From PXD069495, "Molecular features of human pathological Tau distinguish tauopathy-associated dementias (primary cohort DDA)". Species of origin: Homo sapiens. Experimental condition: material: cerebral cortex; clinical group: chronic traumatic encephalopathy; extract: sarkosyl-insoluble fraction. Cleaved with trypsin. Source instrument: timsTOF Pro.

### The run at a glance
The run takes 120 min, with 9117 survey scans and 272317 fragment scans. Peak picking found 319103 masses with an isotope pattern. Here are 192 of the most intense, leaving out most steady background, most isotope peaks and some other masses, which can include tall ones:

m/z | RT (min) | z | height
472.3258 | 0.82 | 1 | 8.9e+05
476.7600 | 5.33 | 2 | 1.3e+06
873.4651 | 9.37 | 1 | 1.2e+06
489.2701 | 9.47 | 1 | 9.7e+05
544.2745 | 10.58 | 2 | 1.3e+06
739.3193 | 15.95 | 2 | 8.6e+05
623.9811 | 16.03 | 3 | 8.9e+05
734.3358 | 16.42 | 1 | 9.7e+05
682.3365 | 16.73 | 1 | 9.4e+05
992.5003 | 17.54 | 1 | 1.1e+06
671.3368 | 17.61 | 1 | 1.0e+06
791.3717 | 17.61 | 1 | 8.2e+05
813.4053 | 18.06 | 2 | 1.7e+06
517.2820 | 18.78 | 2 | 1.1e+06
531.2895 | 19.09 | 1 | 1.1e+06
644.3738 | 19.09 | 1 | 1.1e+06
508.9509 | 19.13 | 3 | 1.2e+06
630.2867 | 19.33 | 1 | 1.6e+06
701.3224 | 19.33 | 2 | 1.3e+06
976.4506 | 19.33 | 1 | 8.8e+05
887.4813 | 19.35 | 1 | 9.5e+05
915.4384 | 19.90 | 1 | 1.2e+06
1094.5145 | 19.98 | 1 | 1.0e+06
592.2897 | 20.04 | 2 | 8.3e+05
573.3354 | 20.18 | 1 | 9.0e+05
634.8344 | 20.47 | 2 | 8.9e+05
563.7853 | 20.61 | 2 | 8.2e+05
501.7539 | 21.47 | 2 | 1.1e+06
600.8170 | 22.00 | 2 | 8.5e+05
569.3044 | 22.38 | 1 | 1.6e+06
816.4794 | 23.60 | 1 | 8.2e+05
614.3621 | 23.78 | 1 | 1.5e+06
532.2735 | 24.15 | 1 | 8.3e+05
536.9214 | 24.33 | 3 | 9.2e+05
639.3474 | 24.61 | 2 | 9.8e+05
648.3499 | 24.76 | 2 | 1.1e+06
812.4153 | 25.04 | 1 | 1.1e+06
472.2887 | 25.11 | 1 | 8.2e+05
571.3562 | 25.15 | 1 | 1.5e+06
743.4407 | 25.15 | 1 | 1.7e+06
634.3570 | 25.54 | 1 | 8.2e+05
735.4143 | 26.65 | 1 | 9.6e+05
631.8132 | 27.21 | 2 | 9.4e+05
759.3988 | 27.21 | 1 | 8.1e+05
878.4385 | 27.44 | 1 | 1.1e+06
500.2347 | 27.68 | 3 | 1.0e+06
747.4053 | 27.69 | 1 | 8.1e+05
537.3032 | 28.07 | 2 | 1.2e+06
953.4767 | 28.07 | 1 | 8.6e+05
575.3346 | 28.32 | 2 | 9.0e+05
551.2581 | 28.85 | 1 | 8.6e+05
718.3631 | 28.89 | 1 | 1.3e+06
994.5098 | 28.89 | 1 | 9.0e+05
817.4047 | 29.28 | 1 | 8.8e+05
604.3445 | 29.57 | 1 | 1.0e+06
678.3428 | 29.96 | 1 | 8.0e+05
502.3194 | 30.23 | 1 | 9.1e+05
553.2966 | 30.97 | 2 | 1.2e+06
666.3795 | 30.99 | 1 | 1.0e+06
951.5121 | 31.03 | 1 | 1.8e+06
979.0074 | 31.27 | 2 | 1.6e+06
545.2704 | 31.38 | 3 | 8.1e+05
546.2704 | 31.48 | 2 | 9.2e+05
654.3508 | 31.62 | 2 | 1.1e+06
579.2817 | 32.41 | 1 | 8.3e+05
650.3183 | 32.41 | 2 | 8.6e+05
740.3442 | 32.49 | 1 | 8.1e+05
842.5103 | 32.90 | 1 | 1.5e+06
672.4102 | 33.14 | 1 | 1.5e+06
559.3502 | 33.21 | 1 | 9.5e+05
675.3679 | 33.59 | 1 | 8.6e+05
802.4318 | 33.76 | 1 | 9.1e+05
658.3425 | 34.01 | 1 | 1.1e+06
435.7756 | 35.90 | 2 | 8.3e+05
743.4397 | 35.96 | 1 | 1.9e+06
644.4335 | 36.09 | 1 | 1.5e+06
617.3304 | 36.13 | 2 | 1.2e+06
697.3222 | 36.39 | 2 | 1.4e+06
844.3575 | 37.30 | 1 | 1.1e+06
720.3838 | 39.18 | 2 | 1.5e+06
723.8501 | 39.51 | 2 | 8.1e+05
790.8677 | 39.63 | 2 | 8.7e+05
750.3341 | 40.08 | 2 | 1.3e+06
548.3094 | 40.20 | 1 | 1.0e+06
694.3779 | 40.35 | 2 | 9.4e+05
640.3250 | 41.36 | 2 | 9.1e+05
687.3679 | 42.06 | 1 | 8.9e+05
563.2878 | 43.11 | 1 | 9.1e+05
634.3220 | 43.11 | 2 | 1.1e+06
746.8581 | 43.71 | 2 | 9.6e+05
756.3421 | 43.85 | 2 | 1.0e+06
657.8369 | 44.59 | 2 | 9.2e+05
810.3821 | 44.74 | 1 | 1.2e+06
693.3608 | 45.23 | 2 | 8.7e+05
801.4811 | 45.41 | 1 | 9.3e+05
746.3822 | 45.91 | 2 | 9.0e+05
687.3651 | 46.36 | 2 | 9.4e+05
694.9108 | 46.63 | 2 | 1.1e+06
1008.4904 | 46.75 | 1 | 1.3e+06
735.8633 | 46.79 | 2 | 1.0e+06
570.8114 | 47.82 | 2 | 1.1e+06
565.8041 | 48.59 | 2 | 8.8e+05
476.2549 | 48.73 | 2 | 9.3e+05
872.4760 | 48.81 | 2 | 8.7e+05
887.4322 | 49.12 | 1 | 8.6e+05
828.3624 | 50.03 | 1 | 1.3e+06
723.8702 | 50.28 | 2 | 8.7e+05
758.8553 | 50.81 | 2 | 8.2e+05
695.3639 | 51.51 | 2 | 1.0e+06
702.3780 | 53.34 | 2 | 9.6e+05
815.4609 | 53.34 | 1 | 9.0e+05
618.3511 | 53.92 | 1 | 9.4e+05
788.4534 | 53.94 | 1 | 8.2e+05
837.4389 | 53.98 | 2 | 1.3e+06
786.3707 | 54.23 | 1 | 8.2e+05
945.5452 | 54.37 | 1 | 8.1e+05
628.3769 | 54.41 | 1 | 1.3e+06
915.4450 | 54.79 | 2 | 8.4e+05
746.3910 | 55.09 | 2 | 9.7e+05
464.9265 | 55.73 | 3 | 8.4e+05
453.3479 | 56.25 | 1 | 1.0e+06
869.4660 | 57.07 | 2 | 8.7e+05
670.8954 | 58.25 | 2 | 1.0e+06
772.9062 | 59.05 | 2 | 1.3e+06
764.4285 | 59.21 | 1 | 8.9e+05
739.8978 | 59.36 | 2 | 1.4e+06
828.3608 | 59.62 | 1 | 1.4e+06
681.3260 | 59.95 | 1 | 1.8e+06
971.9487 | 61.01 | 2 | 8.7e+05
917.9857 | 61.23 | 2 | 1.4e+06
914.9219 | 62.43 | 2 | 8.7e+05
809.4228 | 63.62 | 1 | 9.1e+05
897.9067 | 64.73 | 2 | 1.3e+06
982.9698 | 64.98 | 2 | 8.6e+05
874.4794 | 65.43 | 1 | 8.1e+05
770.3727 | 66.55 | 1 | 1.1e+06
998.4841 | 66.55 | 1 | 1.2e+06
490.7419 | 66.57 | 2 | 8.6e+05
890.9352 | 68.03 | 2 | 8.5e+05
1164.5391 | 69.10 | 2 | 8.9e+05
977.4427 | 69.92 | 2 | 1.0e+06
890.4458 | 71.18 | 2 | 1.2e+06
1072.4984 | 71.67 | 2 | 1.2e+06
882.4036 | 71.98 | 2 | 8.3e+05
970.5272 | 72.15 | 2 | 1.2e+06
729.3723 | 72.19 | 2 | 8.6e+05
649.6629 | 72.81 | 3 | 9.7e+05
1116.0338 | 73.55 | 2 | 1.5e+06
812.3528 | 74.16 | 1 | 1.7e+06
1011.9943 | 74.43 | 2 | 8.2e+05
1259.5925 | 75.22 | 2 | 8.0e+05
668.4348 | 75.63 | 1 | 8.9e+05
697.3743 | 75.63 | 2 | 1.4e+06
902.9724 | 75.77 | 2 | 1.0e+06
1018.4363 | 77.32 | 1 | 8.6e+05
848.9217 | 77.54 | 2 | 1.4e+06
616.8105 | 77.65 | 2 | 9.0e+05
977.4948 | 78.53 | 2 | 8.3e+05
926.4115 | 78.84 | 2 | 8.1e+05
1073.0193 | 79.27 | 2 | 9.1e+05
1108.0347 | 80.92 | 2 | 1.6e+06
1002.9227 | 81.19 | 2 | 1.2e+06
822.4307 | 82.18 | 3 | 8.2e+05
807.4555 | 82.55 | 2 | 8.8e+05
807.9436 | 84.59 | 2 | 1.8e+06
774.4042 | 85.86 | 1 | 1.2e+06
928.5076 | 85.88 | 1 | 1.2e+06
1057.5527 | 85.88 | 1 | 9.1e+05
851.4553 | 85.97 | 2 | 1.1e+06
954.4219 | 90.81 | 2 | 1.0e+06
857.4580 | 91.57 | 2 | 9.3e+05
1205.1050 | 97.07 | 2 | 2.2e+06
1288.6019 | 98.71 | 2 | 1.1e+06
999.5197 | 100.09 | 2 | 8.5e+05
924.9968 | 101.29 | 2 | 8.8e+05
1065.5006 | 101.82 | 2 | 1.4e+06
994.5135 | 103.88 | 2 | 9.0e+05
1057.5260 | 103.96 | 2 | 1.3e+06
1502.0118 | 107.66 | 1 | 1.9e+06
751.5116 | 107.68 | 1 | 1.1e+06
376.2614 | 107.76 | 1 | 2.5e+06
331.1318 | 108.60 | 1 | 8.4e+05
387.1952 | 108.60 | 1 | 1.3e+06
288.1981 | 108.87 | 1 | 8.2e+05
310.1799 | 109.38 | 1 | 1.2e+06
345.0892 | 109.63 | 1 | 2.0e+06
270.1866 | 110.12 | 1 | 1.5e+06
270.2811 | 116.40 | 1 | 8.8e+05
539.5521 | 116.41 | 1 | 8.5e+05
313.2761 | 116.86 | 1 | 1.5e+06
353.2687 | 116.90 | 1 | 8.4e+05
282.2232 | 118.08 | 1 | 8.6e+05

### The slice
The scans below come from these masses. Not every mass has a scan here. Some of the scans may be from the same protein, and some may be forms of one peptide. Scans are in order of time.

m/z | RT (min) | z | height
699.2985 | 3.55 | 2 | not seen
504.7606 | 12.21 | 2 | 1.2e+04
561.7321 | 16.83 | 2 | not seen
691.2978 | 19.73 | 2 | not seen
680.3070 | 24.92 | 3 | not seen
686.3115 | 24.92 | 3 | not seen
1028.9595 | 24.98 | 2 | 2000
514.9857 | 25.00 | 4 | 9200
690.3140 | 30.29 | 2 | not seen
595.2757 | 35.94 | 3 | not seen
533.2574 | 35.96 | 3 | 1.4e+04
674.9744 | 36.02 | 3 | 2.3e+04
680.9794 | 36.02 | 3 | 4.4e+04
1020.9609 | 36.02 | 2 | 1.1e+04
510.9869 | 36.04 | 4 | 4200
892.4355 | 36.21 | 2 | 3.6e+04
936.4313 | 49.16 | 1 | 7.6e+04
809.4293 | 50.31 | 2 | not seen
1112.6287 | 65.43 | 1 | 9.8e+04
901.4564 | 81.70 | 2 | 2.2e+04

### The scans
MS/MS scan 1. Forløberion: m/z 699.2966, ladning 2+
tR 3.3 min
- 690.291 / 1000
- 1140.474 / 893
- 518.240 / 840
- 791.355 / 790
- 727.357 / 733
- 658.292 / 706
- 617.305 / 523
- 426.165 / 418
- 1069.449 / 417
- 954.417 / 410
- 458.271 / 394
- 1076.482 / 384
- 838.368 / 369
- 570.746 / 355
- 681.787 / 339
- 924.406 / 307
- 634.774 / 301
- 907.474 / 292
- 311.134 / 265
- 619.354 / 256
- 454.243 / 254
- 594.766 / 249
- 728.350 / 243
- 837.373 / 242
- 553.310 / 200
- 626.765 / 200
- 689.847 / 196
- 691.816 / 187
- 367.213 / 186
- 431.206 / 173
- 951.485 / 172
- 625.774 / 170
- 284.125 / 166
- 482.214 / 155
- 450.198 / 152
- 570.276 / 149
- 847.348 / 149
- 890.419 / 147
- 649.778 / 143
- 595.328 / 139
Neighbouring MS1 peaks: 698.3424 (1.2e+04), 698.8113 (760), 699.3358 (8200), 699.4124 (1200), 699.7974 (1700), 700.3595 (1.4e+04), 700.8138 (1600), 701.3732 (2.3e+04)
Proposed peptides:
1. EQADYC(pam)VSHM(ox)K - 95%
Protein: Spectrin alpha chain, non-erythrocytic 1 (SPTAN1, Q13813)
Peak assignments:
mz,ion
431.206,y3+ +HM(ox)K
518.240,y4+ +S
617.305,y5+ +V
791.355,y6+ +C(pam)
954.417,y7+ +Y
1069.449,y8+ +D
1140.474,y9+ +A
570.746,y9++
634.774,y10++ +Q
454.243,y4-CH4SO+
553.310,y5-CH4SO+
727.357,y6-CH4SO+
890.419,y7-CH4SO+
1076.482,y9-CH4SO+
625.774,y10-H2O++
311.134,b3-H2O+
426.165,b4-H2O+
690.291,prec-H2O++

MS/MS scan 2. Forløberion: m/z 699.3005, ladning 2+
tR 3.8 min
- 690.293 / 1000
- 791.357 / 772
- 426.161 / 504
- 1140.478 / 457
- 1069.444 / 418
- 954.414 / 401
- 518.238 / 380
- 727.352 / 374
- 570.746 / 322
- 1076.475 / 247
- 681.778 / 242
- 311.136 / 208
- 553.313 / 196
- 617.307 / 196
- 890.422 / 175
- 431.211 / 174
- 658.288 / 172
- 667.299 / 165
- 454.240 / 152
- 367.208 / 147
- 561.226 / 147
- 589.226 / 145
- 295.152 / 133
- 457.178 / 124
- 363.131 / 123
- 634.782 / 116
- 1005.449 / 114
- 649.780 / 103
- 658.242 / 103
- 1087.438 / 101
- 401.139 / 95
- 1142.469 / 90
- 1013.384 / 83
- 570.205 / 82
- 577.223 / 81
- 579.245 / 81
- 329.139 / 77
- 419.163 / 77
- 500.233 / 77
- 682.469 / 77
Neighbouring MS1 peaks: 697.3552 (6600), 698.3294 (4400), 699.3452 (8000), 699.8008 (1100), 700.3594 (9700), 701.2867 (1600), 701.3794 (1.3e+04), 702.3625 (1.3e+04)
The same precursor as scan 1 and at about the same time. The peaks in common include scan 1's y4+, y5+, y6+, y7+, y8+, y9+, y9++ and y10++.
Proposed peptides:
1. EQADYC(pam)VSHM(ox)K - 95%
Protein: Spectrin alpha chain, non-erythrocytic 1 (SPTAN1, Q13813)
Peak assignments:
mz,ion
431.211,y3+ +HM(ox)K
518.238,y4+ +S
617.307,y5+ +V
791.357,y6+ +C(pam)
954.414,y7+ +Y
1069.444,y8+ +D
1140.478,y9+ +A
570.746,y9++
634.782,y10++ +Q
367.208,y3-CH4SO+
454.240,y4-CH4SO+
500.233,y4-H2O+
553.313,y5-CH4SO+
727.352,y6-CH4SO+
890.422,y7-CH4SO+
1005.449,y8-CH4SO+
311.136,b3-H2O+
426.161,b4-H2O+
589.226,b5-H2O+
667.299,prec-CH4SO++
690.293,prec-H2O++

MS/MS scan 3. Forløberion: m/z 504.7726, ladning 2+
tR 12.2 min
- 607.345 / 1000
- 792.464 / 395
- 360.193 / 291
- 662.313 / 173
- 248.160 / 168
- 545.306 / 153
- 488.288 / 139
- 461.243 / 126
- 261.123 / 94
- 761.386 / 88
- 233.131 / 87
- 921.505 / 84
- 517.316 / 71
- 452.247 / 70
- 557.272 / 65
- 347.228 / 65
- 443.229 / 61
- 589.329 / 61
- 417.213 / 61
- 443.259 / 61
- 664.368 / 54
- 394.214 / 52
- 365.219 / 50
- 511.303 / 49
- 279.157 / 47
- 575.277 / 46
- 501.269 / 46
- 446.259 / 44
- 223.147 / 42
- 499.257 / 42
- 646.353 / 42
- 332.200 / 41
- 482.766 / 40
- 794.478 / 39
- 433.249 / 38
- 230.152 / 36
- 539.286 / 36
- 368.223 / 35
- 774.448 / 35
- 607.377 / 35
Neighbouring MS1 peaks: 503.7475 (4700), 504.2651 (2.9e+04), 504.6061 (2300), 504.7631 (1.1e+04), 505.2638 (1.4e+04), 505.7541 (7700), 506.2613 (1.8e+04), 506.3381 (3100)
Proposed peptides:
1. SEGKPYVTK - 99%
Protein: Spectrin alpha chain, non-erythrocytic 1 (SPTAN1, Q13813)
Peak assignments:
mz,ion
248.160,y2+ +TK
347.228,y3+ +V
607.345,y5+ +PY
368.223,y6++ +K
792.464,y7+ +G
921.505,y8+ +E
499.257,b5+
662.313,b6+ +Y
761.386,b7+ +V
230.152,y2-H2O+
589.329,y5-H2O+
774.448,y7-H2O+
452.247,y8-H2O++
233.131,internal PY-CO
261.123,internal PY
360.193,internal PYV
461.243,internal PYVT
488.288,internal KPYV

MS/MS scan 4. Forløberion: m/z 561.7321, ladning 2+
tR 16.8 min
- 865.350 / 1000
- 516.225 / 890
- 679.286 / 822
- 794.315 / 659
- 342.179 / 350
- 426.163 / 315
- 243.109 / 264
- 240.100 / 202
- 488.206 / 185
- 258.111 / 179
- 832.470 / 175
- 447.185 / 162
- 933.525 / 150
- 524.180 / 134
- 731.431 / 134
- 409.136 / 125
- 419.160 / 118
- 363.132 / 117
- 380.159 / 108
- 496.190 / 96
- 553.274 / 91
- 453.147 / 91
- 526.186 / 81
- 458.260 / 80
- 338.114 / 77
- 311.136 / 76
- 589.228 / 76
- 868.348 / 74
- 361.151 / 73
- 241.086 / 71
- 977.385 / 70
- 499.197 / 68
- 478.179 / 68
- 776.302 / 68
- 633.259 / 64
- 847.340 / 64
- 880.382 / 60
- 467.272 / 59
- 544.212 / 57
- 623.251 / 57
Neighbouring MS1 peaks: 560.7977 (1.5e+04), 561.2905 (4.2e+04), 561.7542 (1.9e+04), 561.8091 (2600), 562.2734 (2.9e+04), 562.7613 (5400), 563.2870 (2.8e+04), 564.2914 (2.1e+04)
Relative to scan 1, this peptide measures about 275.13 Da lighter. Shifted by that mass: that scan's y4+ to 243.109 (y2+ here), y5+ to 342.179 (y3+ here), y6+ to 516.225 (y4+ here), y7+ to 679.286 (y5+ here), y8+ to 794.315 (y6+ here).
Proposed peptides:
1. EQADYC(pam)VSH - 99%
Protein: Spectrin alpha chain, non-erythrocytic 1 (SPTAN1, Q13813)
Peak assignments:
mz,ion
243.109,y2+ +SH
342.179,y3+ +V
516.225,y4+ +C(pam)
679.286,y5+ +Y
794.315,y6+ +D
865.350,y7+ +A
258.111,b2+ +EQ
776.302,y6-H2O+
847.340,y7-H2O+
488.206,y8-H2O++
240.100,b2-H2O+
311.136,b3-H2O+
426.163,b4-H2O+
589.228,b5-H2O+
338.114,internal YC(pam)
453.147,internal DYC(pam)
524.180,internal ADYC(pam)

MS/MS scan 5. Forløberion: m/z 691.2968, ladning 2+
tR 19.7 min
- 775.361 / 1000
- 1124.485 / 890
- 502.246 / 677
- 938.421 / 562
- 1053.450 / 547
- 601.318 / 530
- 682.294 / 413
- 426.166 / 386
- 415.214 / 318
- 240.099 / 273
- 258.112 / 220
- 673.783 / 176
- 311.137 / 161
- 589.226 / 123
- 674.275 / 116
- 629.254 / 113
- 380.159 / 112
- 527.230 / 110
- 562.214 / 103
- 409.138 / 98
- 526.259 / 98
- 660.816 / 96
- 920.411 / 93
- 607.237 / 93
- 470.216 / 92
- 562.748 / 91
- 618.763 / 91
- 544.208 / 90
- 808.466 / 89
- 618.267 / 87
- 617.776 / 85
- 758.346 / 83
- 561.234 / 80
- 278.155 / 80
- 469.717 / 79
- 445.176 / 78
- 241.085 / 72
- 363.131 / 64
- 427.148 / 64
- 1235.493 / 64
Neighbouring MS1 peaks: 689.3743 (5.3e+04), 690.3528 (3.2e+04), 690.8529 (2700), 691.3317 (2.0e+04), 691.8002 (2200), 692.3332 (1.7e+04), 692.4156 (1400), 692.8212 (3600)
Relative to scan 1, the neutral mass is about 16.00 Da lighter. Shifted by that mass: scan 1's y3+ to 415.214, y4+ to 502.246, y5+ to 601.318, y6+ to 775.361, y7+ to 938.421.
Proposed peptides:
1. EQADYC(pam)VSHMK - 99%
Protein: Spectrin alpha chain, non-erythrocytic 1 (SPTAN1, Q13813)
Peak assignments:
mz,ion
278.155,y2+ +MK
415.214,y3+ +H
502.246,y4+ +S
601.318,y5+ +V
775.361,y6+ +C(pam)
938.421,y7+ +Y
469.717,y7++
1053.450,y8+ +D
527.230,y8++
1124.485,y9+ +A
562.748,y9++
258.112,b2+ +EQ
607.237,b5+ +ADY
1235.493,b10+
758.346,y6-NH3+
920.411,y7-H2O+
617.776,y10-H2O++
618.267,y10-NH3++
240.099,b2-H2O+
241.085,b2-NH3+
311.137,b3-H2O+
426.166,b4-H2O+
427.148,b4-NH3+
589.226,b5-H2O+
544.208,b9-NH3++
682.294,prec-H2O++
470.216,y7++ 13C

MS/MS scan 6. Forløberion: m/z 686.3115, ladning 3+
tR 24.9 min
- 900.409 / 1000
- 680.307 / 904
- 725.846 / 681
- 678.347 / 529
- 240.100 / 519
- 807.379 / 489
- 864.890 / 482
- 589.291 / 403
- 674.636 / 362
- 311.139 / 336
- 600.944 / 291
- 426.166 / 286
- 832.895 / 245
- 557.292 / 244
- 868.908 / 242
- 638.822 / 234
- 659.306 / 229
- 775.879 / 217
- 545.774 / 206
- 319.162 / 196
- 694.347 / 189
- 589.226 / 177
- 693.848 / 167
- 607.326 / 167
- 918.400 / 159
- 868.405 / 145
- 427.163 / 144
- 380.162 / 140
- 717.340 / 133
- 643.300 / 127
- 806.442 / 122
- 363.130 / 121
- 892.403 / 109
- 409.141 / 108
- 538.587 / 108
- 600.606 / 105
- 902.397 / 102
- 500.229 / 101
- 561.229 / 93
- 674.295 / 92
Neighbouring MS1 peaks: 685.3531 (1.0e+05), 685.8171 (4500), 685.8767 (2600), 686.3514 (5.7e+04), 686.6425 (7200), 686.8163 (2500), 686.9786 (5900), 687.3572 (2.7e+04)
Compared with scan 5, this peptide measures about 675.33 Da heavier. Moved by the same mass, divided by the ion's charge: that scan's y7++ to 807.379 (y13++ here), y8++ to 864.890 (y14++ here), y9++ to 900.409 (y15++ here).
Proposed peptides:
1. EQADYC(pam)VSHM(ox)KPYVDGK - 99%
Protein: Spectrin alpha chain, non-erythrocytic 1 (SPTAN1, Q13813)
Peak assignments:
mz,ion
319.162,y3+ +DGK
678.347,y6+ +PYV
806.442,y7+ +K
545.774,y9++ +HM(ox)
589.291,y10++ +S
638.822,y11++ +V
725.846,y12++ +C(pam)
807.379,y13++ +Y
864.890,y14++ +D
900.409,y15++ +A
600.606,y15+++
557.292,y10-CH4SO++
693.848,y12-CH4SO++
832.895,y14-CH4SO++
868.405,y15-CH4SO++
240.100,b2-H2O+
311.139,b3-H2O+
426.166,b4-H2O+
589.226,b5-H2O+
918.400,b15-H2O++
680.307,prec-H2O+++
500.229,internal SHM(ox)K
694.347,y12-CH4SO++ 13C
868.908,y15-CH4SO++ 13C

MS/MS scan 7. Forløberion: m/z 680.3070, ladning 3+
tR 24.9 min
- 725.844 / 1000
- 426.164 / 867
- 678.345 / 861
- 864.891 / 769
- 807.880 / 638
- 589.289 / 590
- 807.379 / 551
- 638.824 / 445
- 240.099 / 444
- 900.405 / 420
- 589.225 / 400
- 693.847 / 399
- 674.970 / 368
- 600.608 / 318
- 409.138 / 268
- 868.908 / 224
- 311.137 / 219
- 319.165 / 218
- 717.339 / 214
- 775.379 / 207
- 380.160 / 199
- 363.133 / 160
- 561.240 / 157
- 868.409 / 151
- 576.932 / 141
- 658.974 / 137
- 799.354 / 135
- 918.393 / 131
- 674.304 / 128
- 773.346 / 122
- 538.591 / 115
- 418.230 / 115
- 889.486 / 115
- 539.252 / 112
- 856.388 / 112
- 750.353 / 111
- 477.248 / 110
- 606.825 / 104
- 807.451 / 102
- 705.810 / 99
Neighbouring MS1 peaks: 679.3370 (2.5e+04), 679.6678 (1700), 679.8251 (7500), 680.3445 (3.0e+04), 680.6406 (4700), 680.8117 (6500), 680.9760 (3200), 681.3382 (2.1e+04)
Compared with scan 6, the neutral mass is about 18.01 Da lighter. Recurring here: that scan's y6+, y10++, y11++, y12++, y13++, y14++, y15++ and y15+++.
Proposed peptides:
1. (pyro)-EQADYC(pam)VSHM(ox)KPYVDGK - 75%
Protein: Spectrin alpha chain, non-erythrocytic 1 (SPTAN1, Q13813), if the peptide is right
Peak assignments:
mz,ion
319.165,y3+ +DGK
418.230,y4+ +V
678.345,y6+ +PY
477.248,y8++ +M(ox)K
589.289,y10++ +SH
638.824,y11++ +V
725.844,y12++ +C(pam)
807.379,y13++ +Y
864.891,y14++ +D
576.932,y14+++
900.405,y15++ +A
600.608,y15+++
240.099,b2+ +(pyro)-EQ
311.137,b3+ +A
426.164,b4+ +D
589.225,b5+ +Y
918.393,b15++
889.486,y8-CH4SO+
606.825,y11-CH4SO++
693.847,y12-CH4SO++
717.339,y12-NH3++
775.379,y13-CH4SO++
856.388,y14-NH3++
868.409,y15-CH4SO++
409.138,b4-NH3+
658.974,prec-CH4SO+++
674.304,prec-H2O+++
807.880,y13++ 13C
868.908,y15-CH4SO++ 13C

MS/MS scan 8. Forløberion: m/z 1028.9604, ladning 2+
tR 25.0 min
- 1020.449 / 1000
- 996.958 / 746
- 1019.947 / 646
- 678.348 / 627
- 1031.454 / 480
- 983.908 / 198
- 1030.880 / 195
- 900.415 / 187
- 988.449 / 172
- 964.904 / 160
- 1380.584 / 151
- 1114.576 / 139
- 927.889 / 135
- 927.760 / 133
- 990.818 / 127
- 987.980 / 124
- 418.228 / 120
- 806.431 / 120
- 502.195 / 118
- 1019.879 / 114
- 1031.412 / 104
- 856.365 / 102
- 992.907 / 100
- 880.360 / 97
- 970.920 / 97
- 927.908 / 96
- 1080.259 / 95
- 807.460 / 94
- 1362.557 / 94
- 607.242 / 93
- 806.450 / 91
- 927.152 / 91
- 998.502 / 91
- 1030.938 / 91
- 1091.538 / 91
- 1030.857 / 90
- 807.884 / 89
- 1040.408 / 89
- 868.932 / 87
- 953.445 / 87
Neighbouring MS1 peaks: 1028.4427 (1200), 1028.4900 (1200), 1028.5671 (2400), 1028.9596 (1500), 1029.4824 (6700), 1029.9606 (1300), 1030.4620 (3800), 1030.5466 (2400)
Same neutral mass as scan 6, in a different charge state and at about the same time. The peaks in common include scan 6's y6+, y7+ and y15++.
Proposed peptides:
1. EQADYC(pam)VSHM(ox)KPYVDGK - 90%
Protein: Spectrin alpha chain, non-erythrocytic 1 (SPTAN1, Q13813)
Peak assignments:
mz,ion
418.228,y4+
678.348,y6+ +PY
806.450,y7+ +K
900.415,y15++
607.242,b5+
880.360,b7+ +C(pam)V
1362.557,b11-NH3+
1019.947,prec-H2O++
1020.449,prec-NH3++
807.460,y7+ 13C

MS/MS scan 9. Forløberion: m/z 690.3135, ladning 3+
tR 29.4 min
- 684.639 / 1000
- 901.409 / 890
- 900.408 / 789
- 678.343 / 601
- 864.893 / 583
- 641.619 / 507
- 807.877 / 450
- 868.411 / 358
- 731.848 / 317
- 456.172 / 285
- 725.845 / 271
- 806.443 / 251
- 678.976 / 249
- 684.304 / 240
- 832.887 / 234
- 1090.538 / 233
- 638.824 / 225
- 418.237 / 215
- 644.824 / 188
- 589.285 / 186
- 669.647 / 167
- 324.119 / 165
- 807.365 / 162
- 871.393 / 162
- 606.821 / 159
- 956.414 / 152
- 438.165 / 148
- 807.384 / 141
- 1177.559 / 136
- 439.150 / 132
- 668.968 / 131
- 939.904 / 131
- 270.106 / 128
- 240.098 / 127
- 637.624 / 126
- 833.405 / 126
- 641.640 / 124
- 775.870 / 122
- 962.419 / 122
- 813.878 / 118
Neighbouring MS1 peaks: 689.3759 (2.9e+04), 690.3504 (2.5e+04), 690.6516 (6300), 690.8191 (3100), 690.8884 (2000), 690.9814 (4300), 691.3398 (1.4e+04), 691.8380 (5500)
Proposed peptides:
1. EQADYC(pam)VS(fo)HMKPYVDGK - 35%
Protein: Spectrin alpha chain, non-erythrocytic 1 (SPTAN1, Q13813), if the peptide is right
Peak assignments:
mz,ion
678.343,y6+
806.443,y7+ +K
644.824,y11++
731.848,y12++ +C(pam)
240.098,b2-H2O+
684.304,prec-H2O+++
684.639,prec-NH3+++

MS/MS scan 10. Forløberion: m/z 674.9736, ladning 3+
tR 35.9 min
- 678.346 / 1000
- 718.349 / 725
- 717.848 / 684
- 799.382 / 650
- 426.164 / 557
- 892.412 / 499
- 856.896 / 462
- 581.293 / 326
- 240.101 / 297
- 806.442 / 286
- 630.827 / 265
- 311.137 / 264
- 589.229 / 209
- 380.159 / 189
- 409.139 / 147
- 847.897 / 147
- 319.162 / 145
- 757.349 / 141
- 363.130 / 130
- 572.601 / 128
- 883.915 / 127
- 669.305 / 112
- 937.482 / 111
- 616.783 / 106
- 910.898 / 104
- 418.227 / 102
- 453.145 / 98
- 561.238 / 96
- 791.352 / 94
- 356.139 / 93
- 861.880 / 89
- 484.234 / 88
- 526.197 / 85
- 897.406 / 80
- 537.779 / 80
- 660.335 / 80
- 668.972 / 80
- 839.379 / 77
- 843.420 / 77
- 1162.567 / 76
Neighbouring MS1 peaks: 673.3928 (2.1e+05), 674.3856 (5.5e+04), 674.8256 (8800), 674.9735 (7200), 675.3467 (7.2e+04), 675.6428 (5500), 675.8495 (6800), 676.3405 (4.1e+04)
Against scan 8, this peptide measures about 34.01 Da lighter. Shared peaks include scan 8's y4+, y6+ and y7+.
Proposed peptides:
1. (pyro)-EQADYC(pam)VSHMKPYVDGK - 75%
Protein: Spectrin alpha chain, non-erythrocytic 1 (SPTAN1, Q13813), if the peptide is right
Peak assignments:
mz,ion
319.162,y3+ +DGK
418.227,y4+ +V
581.293,y5+ +Y
678.346,y6+ +P
806.442,y7+ +K
937.482,y8+ +M
537.779,y9++ +H
630.827,y11++ +VS
717.848,y12++ +C(pam)
799.382,y13++ +Y
856.896,y14++ +D
892.412,y15++ +A
240.101,b2+ +(pyro)-EQ
311.137,b3+ +A
426.164,b4+ +D
589.229,b5+ +Y
660.335,y6-H2O+
847.897,y14-H2O++
409.139,b4-NH3+
668.972,prec-H2O+++
669.305,prec-NH3+++
356.139,internal SHM
453.145,internal DYC(pam)
484.234,internal SHMK
718.349,y12++ 13C

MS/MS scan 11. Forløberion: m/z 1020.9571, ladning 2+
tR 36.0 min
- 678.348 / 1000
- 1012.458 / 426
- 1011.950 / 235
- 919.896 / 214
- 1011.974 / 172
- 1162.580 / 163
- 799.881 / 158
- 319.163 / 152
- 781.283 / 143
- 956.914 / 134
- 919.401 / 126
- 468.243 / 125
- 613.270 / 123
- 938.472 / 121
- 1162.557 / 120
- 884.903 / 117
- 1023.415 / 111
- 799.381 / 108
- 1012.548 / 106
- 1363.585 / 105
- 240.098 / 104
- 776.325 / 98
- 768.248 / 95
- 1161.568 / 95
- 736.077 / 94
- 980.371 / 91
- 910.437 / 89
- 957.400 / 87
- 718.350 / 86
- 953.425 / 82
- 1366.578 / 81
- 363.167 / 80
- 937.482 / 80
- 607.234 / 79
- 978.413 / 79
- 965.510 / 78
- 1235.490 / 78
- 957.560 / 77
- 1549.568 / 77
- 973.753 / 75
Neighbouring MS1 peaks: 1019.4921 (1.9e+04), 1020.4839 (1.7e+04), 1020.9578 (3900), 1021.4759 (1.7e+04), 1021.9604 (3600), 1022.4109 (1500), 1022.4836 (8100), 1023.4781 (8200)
Against scan 6, the neutral mass is about 16.01 Da lighter. Recurring here: scan 6's y3+ and y6+. Shifted by that mass, divided by the ion's charge: that scan's y13++ to 799.381.
Proposed peptides:
1. EQADYC(pam)VSHMKPYVDGK - 99%
Protein: Spectrin alpha chain, non-erythrocytic 1 (SPTAN1, Q13813)
Peak assignments:
mz,ion
319.163,y3+ +DGK
678.348,y6+ +PYV
937.482,y8+ +MK
1161.568,y10+ +SH
799.381,y13++ +YC(pam)V
607.234,b5+
781.283,b6+ +C(pam)
1235.490,b10+
1363.585,b11+ +K
919.401,b15++
240.098,b2-H2O+
1011.950,prec-H2O++
1012.458,prec-NH3++
799.881,y13++ 13C
919.896,b15++ 13C

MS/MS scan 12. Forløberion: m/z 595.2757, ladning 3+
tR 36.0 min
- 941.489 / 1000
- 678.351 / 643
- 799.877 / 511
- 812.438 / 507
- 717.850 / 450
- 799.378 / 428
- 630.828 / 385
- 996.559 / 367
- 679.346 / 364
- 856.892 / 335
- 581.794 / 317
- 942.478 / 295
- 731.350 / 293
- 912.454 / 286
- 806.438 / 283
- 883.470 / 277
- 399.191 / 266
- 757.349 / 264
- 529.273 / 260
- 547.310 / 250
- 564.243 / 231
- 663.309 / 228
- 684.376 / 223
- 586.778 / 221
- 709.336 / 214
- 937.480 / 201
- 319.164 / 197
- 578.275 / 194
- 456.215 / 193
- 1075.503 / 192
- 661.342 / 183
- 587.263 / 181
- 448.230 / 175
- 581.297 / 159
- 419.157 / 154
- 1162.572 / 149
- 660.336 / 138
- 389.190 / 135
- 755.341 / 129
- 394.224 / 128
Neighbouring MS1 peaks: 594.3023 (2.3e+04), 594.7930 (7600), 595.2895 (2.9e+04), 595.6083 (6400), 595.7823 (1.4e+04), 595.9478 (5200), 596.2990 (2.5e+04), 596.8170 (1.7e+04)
Relative to scan 11, the neutral mass is about 257.09 Da lighter. The peaks in common include that scan's y3+, y6+, y8+ and y13++.
Proposed peptides:
1. ADYC(pam)VSHMKPYVDGK - 99%
Protein: Spectrin alpha chain, non-erythrocytic 1 (SPTAN1, Q13813)
Peak assignments:
mz,ion
319.164,y3+ +DGK
581.297,y5+ +YV
678.351,y6+ +P
806.438,y7+ +K
937.480,y8+ +M
630.828,y11++ +VSH
717.850,y12++ +C(pam)
799.378,y13++ +Y
856.892,y14++ +D
660.336,y6-H2O+
709.336,y12-NH3++
799.877,y13++ 13C

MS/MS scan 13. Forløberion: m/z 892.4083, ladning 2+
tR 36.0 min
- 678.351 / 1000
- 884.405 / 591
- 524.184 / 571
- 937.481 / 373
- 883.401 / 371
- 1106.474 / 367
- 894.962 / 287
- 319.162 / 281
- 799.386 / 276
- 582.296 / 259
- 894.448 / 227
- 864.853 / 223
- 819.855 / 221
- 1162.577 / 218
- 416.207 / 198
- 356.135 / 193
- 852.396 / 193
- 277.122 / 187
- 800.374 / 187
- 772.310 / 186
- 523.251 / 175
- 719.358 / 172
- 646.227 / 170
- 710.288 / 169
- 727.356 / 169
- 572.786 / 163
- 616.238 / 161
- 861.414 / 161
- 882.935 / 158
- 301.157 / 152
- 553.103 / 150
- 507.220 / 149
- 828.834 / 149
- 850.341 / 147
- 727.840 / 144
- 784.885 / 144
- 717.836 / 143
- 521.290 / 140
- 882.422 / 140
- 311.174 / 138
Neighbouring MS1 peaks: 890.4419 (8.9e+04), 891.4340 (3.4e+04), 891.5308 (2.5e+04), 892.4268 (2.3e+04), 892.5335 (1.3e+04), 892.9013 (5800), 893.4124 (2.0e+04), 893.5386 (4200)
Same neutral mass as scan 12, at another charge and at about the same time. The peaks in common include that scan's y3+, y6+, y8+, y12++ and y13++.
Proposed peptides:
1. ADYC(pam)VSHMKPYVDGK - 98%
Protein: Spectrin alpha chain, non-erythrocytic 1 (SPTAN1, Q13813)
Peak assignments:
mz,ion
319.162,y3+ +DGK
678.351,y6+ +PYV
937.481,y8+ +MK
717.836,y12++
799.386,y13++ +Y
524.184,b4+
710.288,b6+ +VS
1106.474,b9+ +HMK
572.786,y10-NH3++
883.401,prec-H2O++

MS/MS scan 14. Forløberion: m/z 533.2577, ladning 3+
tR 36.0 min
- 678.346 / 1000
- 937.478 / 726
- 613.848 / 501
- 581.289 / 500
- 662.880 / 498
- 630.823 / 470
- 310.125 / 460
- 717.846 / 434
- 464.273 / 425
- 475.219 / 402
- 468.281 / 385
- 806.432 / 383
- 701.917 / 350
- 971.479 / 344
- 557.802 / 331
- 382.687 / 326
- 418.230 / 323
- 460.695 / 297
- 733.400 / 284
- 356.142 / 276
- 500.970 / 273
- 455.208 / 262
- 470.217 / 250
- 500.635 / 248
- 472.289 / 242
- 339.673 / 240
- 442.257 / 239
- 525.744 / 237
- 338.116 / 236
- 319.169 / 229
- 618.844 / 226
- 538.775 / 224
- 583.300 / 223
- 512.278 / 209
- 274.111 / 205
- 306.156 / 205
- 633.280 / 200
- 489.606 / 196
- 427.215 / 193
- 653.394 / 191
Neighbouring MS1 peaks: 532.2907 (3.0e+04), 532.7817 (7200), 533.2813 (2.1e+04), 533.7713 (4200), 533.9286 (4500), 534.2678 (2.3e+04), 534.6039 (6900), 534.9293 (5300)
Against scan 13, this peptide measures about 186.05 Da lighter. Recurring here: scan 13's y6+, y8+ and y12++.
Proposed peptides:
1. YC(pam)VSHMKPYVDGK - 99%
Protein: Spectrin alpha chain, non-erythrocytic 1 (SPTAN1, Q13813)
Peak assignments:
mz,ion
418.230,y4+
581.289,y5+ +Y
678.346,y6+ +P
339.673,y6++
806.432,y7+ +K
937.478,y8+ +M
630.823,y11++ +VSH
717.846,y12++ +C(pam)
338.116,b2+ +YC(pam)
310.125,a2+
455.208,internal VSHM
475.219,internal PYVD

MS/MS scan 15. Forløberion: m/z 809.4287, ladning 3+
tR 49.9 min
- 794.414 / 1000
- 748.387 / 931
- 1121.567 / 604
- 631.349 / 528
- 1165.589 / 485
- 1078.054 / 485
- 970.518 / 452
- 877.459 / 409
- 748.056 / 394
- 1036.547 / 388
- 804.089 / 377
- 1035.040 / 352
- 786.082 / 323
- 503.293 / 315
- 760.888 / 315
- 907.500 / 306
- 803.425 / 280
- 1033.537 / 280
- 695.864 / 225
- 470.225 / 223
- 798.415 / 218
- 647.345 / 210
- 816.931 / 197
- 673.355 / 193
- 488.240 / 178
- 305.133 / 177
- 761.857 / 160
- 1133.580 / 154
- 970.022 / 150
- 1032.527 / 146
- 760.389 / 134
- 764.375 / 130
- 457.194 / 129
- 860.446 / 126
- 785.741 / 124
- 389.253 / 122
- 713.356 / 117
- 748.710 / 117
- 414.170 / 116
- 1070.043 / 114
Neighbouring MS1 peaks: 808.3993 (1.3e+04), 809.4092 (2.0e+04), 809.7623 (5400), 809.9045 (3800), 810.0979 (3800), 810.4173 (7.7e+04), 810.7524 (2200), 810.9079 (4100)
Proposed peptides:
1. ALSSEGKPYVTKEELYQNLTR - 99%
Protein: Spectrin alpha chain, non-erythrocytic 1 (SPTAN1, Q13813)
Peak assignments:
mz,ion
389.253,y3+ +LTR
503.293,y4+ +N
631.349,y5+ +Q
794.414,y6+ +Y
907.500,y7+ +L
1036.547,y8+ +E
1165.589,y9+ +E
647.345,y10++ +K
877.459,y14++
970.022,y16++ +GK
1078.054,y18++ +SE
1121.567,y19++ +S
785.741,y20+++ +L
488.240,b5+
673.355,b7+ +GK
1032.527,b10+ +PYV
1133.580,b11+ +T
695.864,b13++ +KE
760.389,b14++ +E
816.931,b15++ +L
470.225,b5-H2O+
803.425,prec-H2O+++
786.082,y20+++ 13C

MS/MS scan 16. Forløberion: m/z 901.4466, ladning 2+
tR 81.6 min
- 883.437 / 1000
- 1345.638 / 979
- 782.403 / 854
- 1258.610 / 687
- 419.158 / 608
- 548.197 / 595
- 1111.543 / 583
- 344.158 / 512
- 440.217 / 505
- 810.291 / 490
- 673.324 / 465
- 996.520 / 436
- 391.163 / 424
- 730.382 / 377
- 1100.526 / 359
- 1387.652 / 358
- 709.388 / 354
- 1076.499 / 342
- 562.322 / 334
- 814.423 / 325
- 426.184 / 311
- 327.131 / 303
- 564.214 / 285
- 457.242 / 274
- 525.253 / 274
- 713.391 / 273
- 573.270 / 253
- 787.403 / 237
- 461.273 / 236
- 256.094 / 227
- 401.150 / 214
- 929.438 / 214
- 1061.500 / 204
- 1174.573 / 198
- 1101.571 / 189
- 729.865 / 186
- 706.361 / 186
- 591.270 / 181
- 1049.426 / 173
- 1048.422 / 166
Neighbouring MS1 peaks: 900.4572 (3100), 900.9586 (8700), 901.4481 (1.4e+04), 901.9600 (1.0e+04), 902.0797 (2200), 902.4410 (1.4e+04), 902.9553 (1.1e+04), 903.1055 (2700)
Proposed peptides:
1. GR(cit)ELPTAFDYVEFTR - 40%
Protein: Spectrin alpha chain, non-erythrocytic 1 (SPTAN1, Q13813), if the peptide is right
Peak assignments:
mz,ion
814.423,y6+
929.438,y7+ +D
1076.499,y8+ +F
1345.638,y11+ +PTA
673.324,y11++
729.865,y12++ +L
344.158,b3+ +GR(cit)E
457.242,b4+ +L
327.131,b3-NH3+
440.217,b4-NH3+

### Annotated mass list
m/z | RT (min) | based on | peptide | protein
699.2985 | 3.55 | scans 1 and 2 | EQADYC(pam)VSHM(ox)K | SPTAN1
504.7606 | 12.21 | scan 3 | SEGKPYVTK | SPTAN1
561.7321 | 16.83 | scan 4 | EQADYC(pam)VSH | SPTAN1
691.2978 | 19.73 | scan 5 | EQADYC(pam)VSHMK | SPTAN1
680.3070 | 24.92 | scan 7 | (pyro)-EQADYC(pam)VSHM(ox)KPYVDGK (uncertain) | SPTAN1, if the peptide is right
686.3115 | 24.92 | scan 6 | EQADYC(pam)VSHM(ox)KPYVDGK | SPTAN1
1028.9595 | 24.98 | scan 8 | EQADYC(pam)VSHM(ox)KPYVDGK | SPTAN1
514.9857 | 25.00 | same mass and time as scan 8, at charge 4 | EQADYC(pam)VSHM(ox)KPYVDGK | SPTAN1
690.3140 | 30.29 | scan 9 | EQADYC(pam)VS(fo)HMKPYVDGK (only a guess) | SPTAN1, if the peptide is right
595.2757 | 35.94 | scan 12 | ADYC(pam)VSHMKPYVDGK | SPTAN1
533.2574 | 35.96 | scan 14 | YC(pam)VSHMKPYVDGK | SPTAN1
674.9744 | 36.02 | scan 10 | (pyro)-EQADYC(pam)VSHMKPYVDGK (uncertain) | SPTAN1, if the peptide is right
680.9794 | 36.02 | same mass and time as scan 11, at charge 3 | EQADYC(pam)VSHMKPYVDGK | SPTAN1
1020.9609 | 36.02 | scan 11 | EQADYC(pam)VSHMKPYVDGK | SPTAN1
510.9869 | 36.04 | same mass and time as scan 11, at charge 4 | EQADYC(pam)VSHMKPYVDGK | SPTAN1
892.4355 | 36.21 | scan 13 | ADYC(pam)VSHMKPYVDGK | SPTAN1
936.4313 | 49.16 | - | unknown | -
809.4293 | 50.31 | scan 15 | ALSSEGKPYVTKEELYQNLTR | SPTAN1
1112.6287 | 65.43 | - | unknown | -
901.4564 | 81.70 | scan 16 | GR(cit)ELPTAFDYVEFTR (only a guess) | SPTAN1, if the peptide is right

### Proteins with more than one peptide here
- Scans 1, 2, 3, 4, 5, 6, 8, 11, 12, 13, 14 and 15: 7 peptides of Spectrin alpha chain, non-erythrocytic 1 (SPTAN1, Q13813). These scans cover residues 2415-2452 of its 2472 residues. Scans 7, 9, 10 and 16 may belong here too.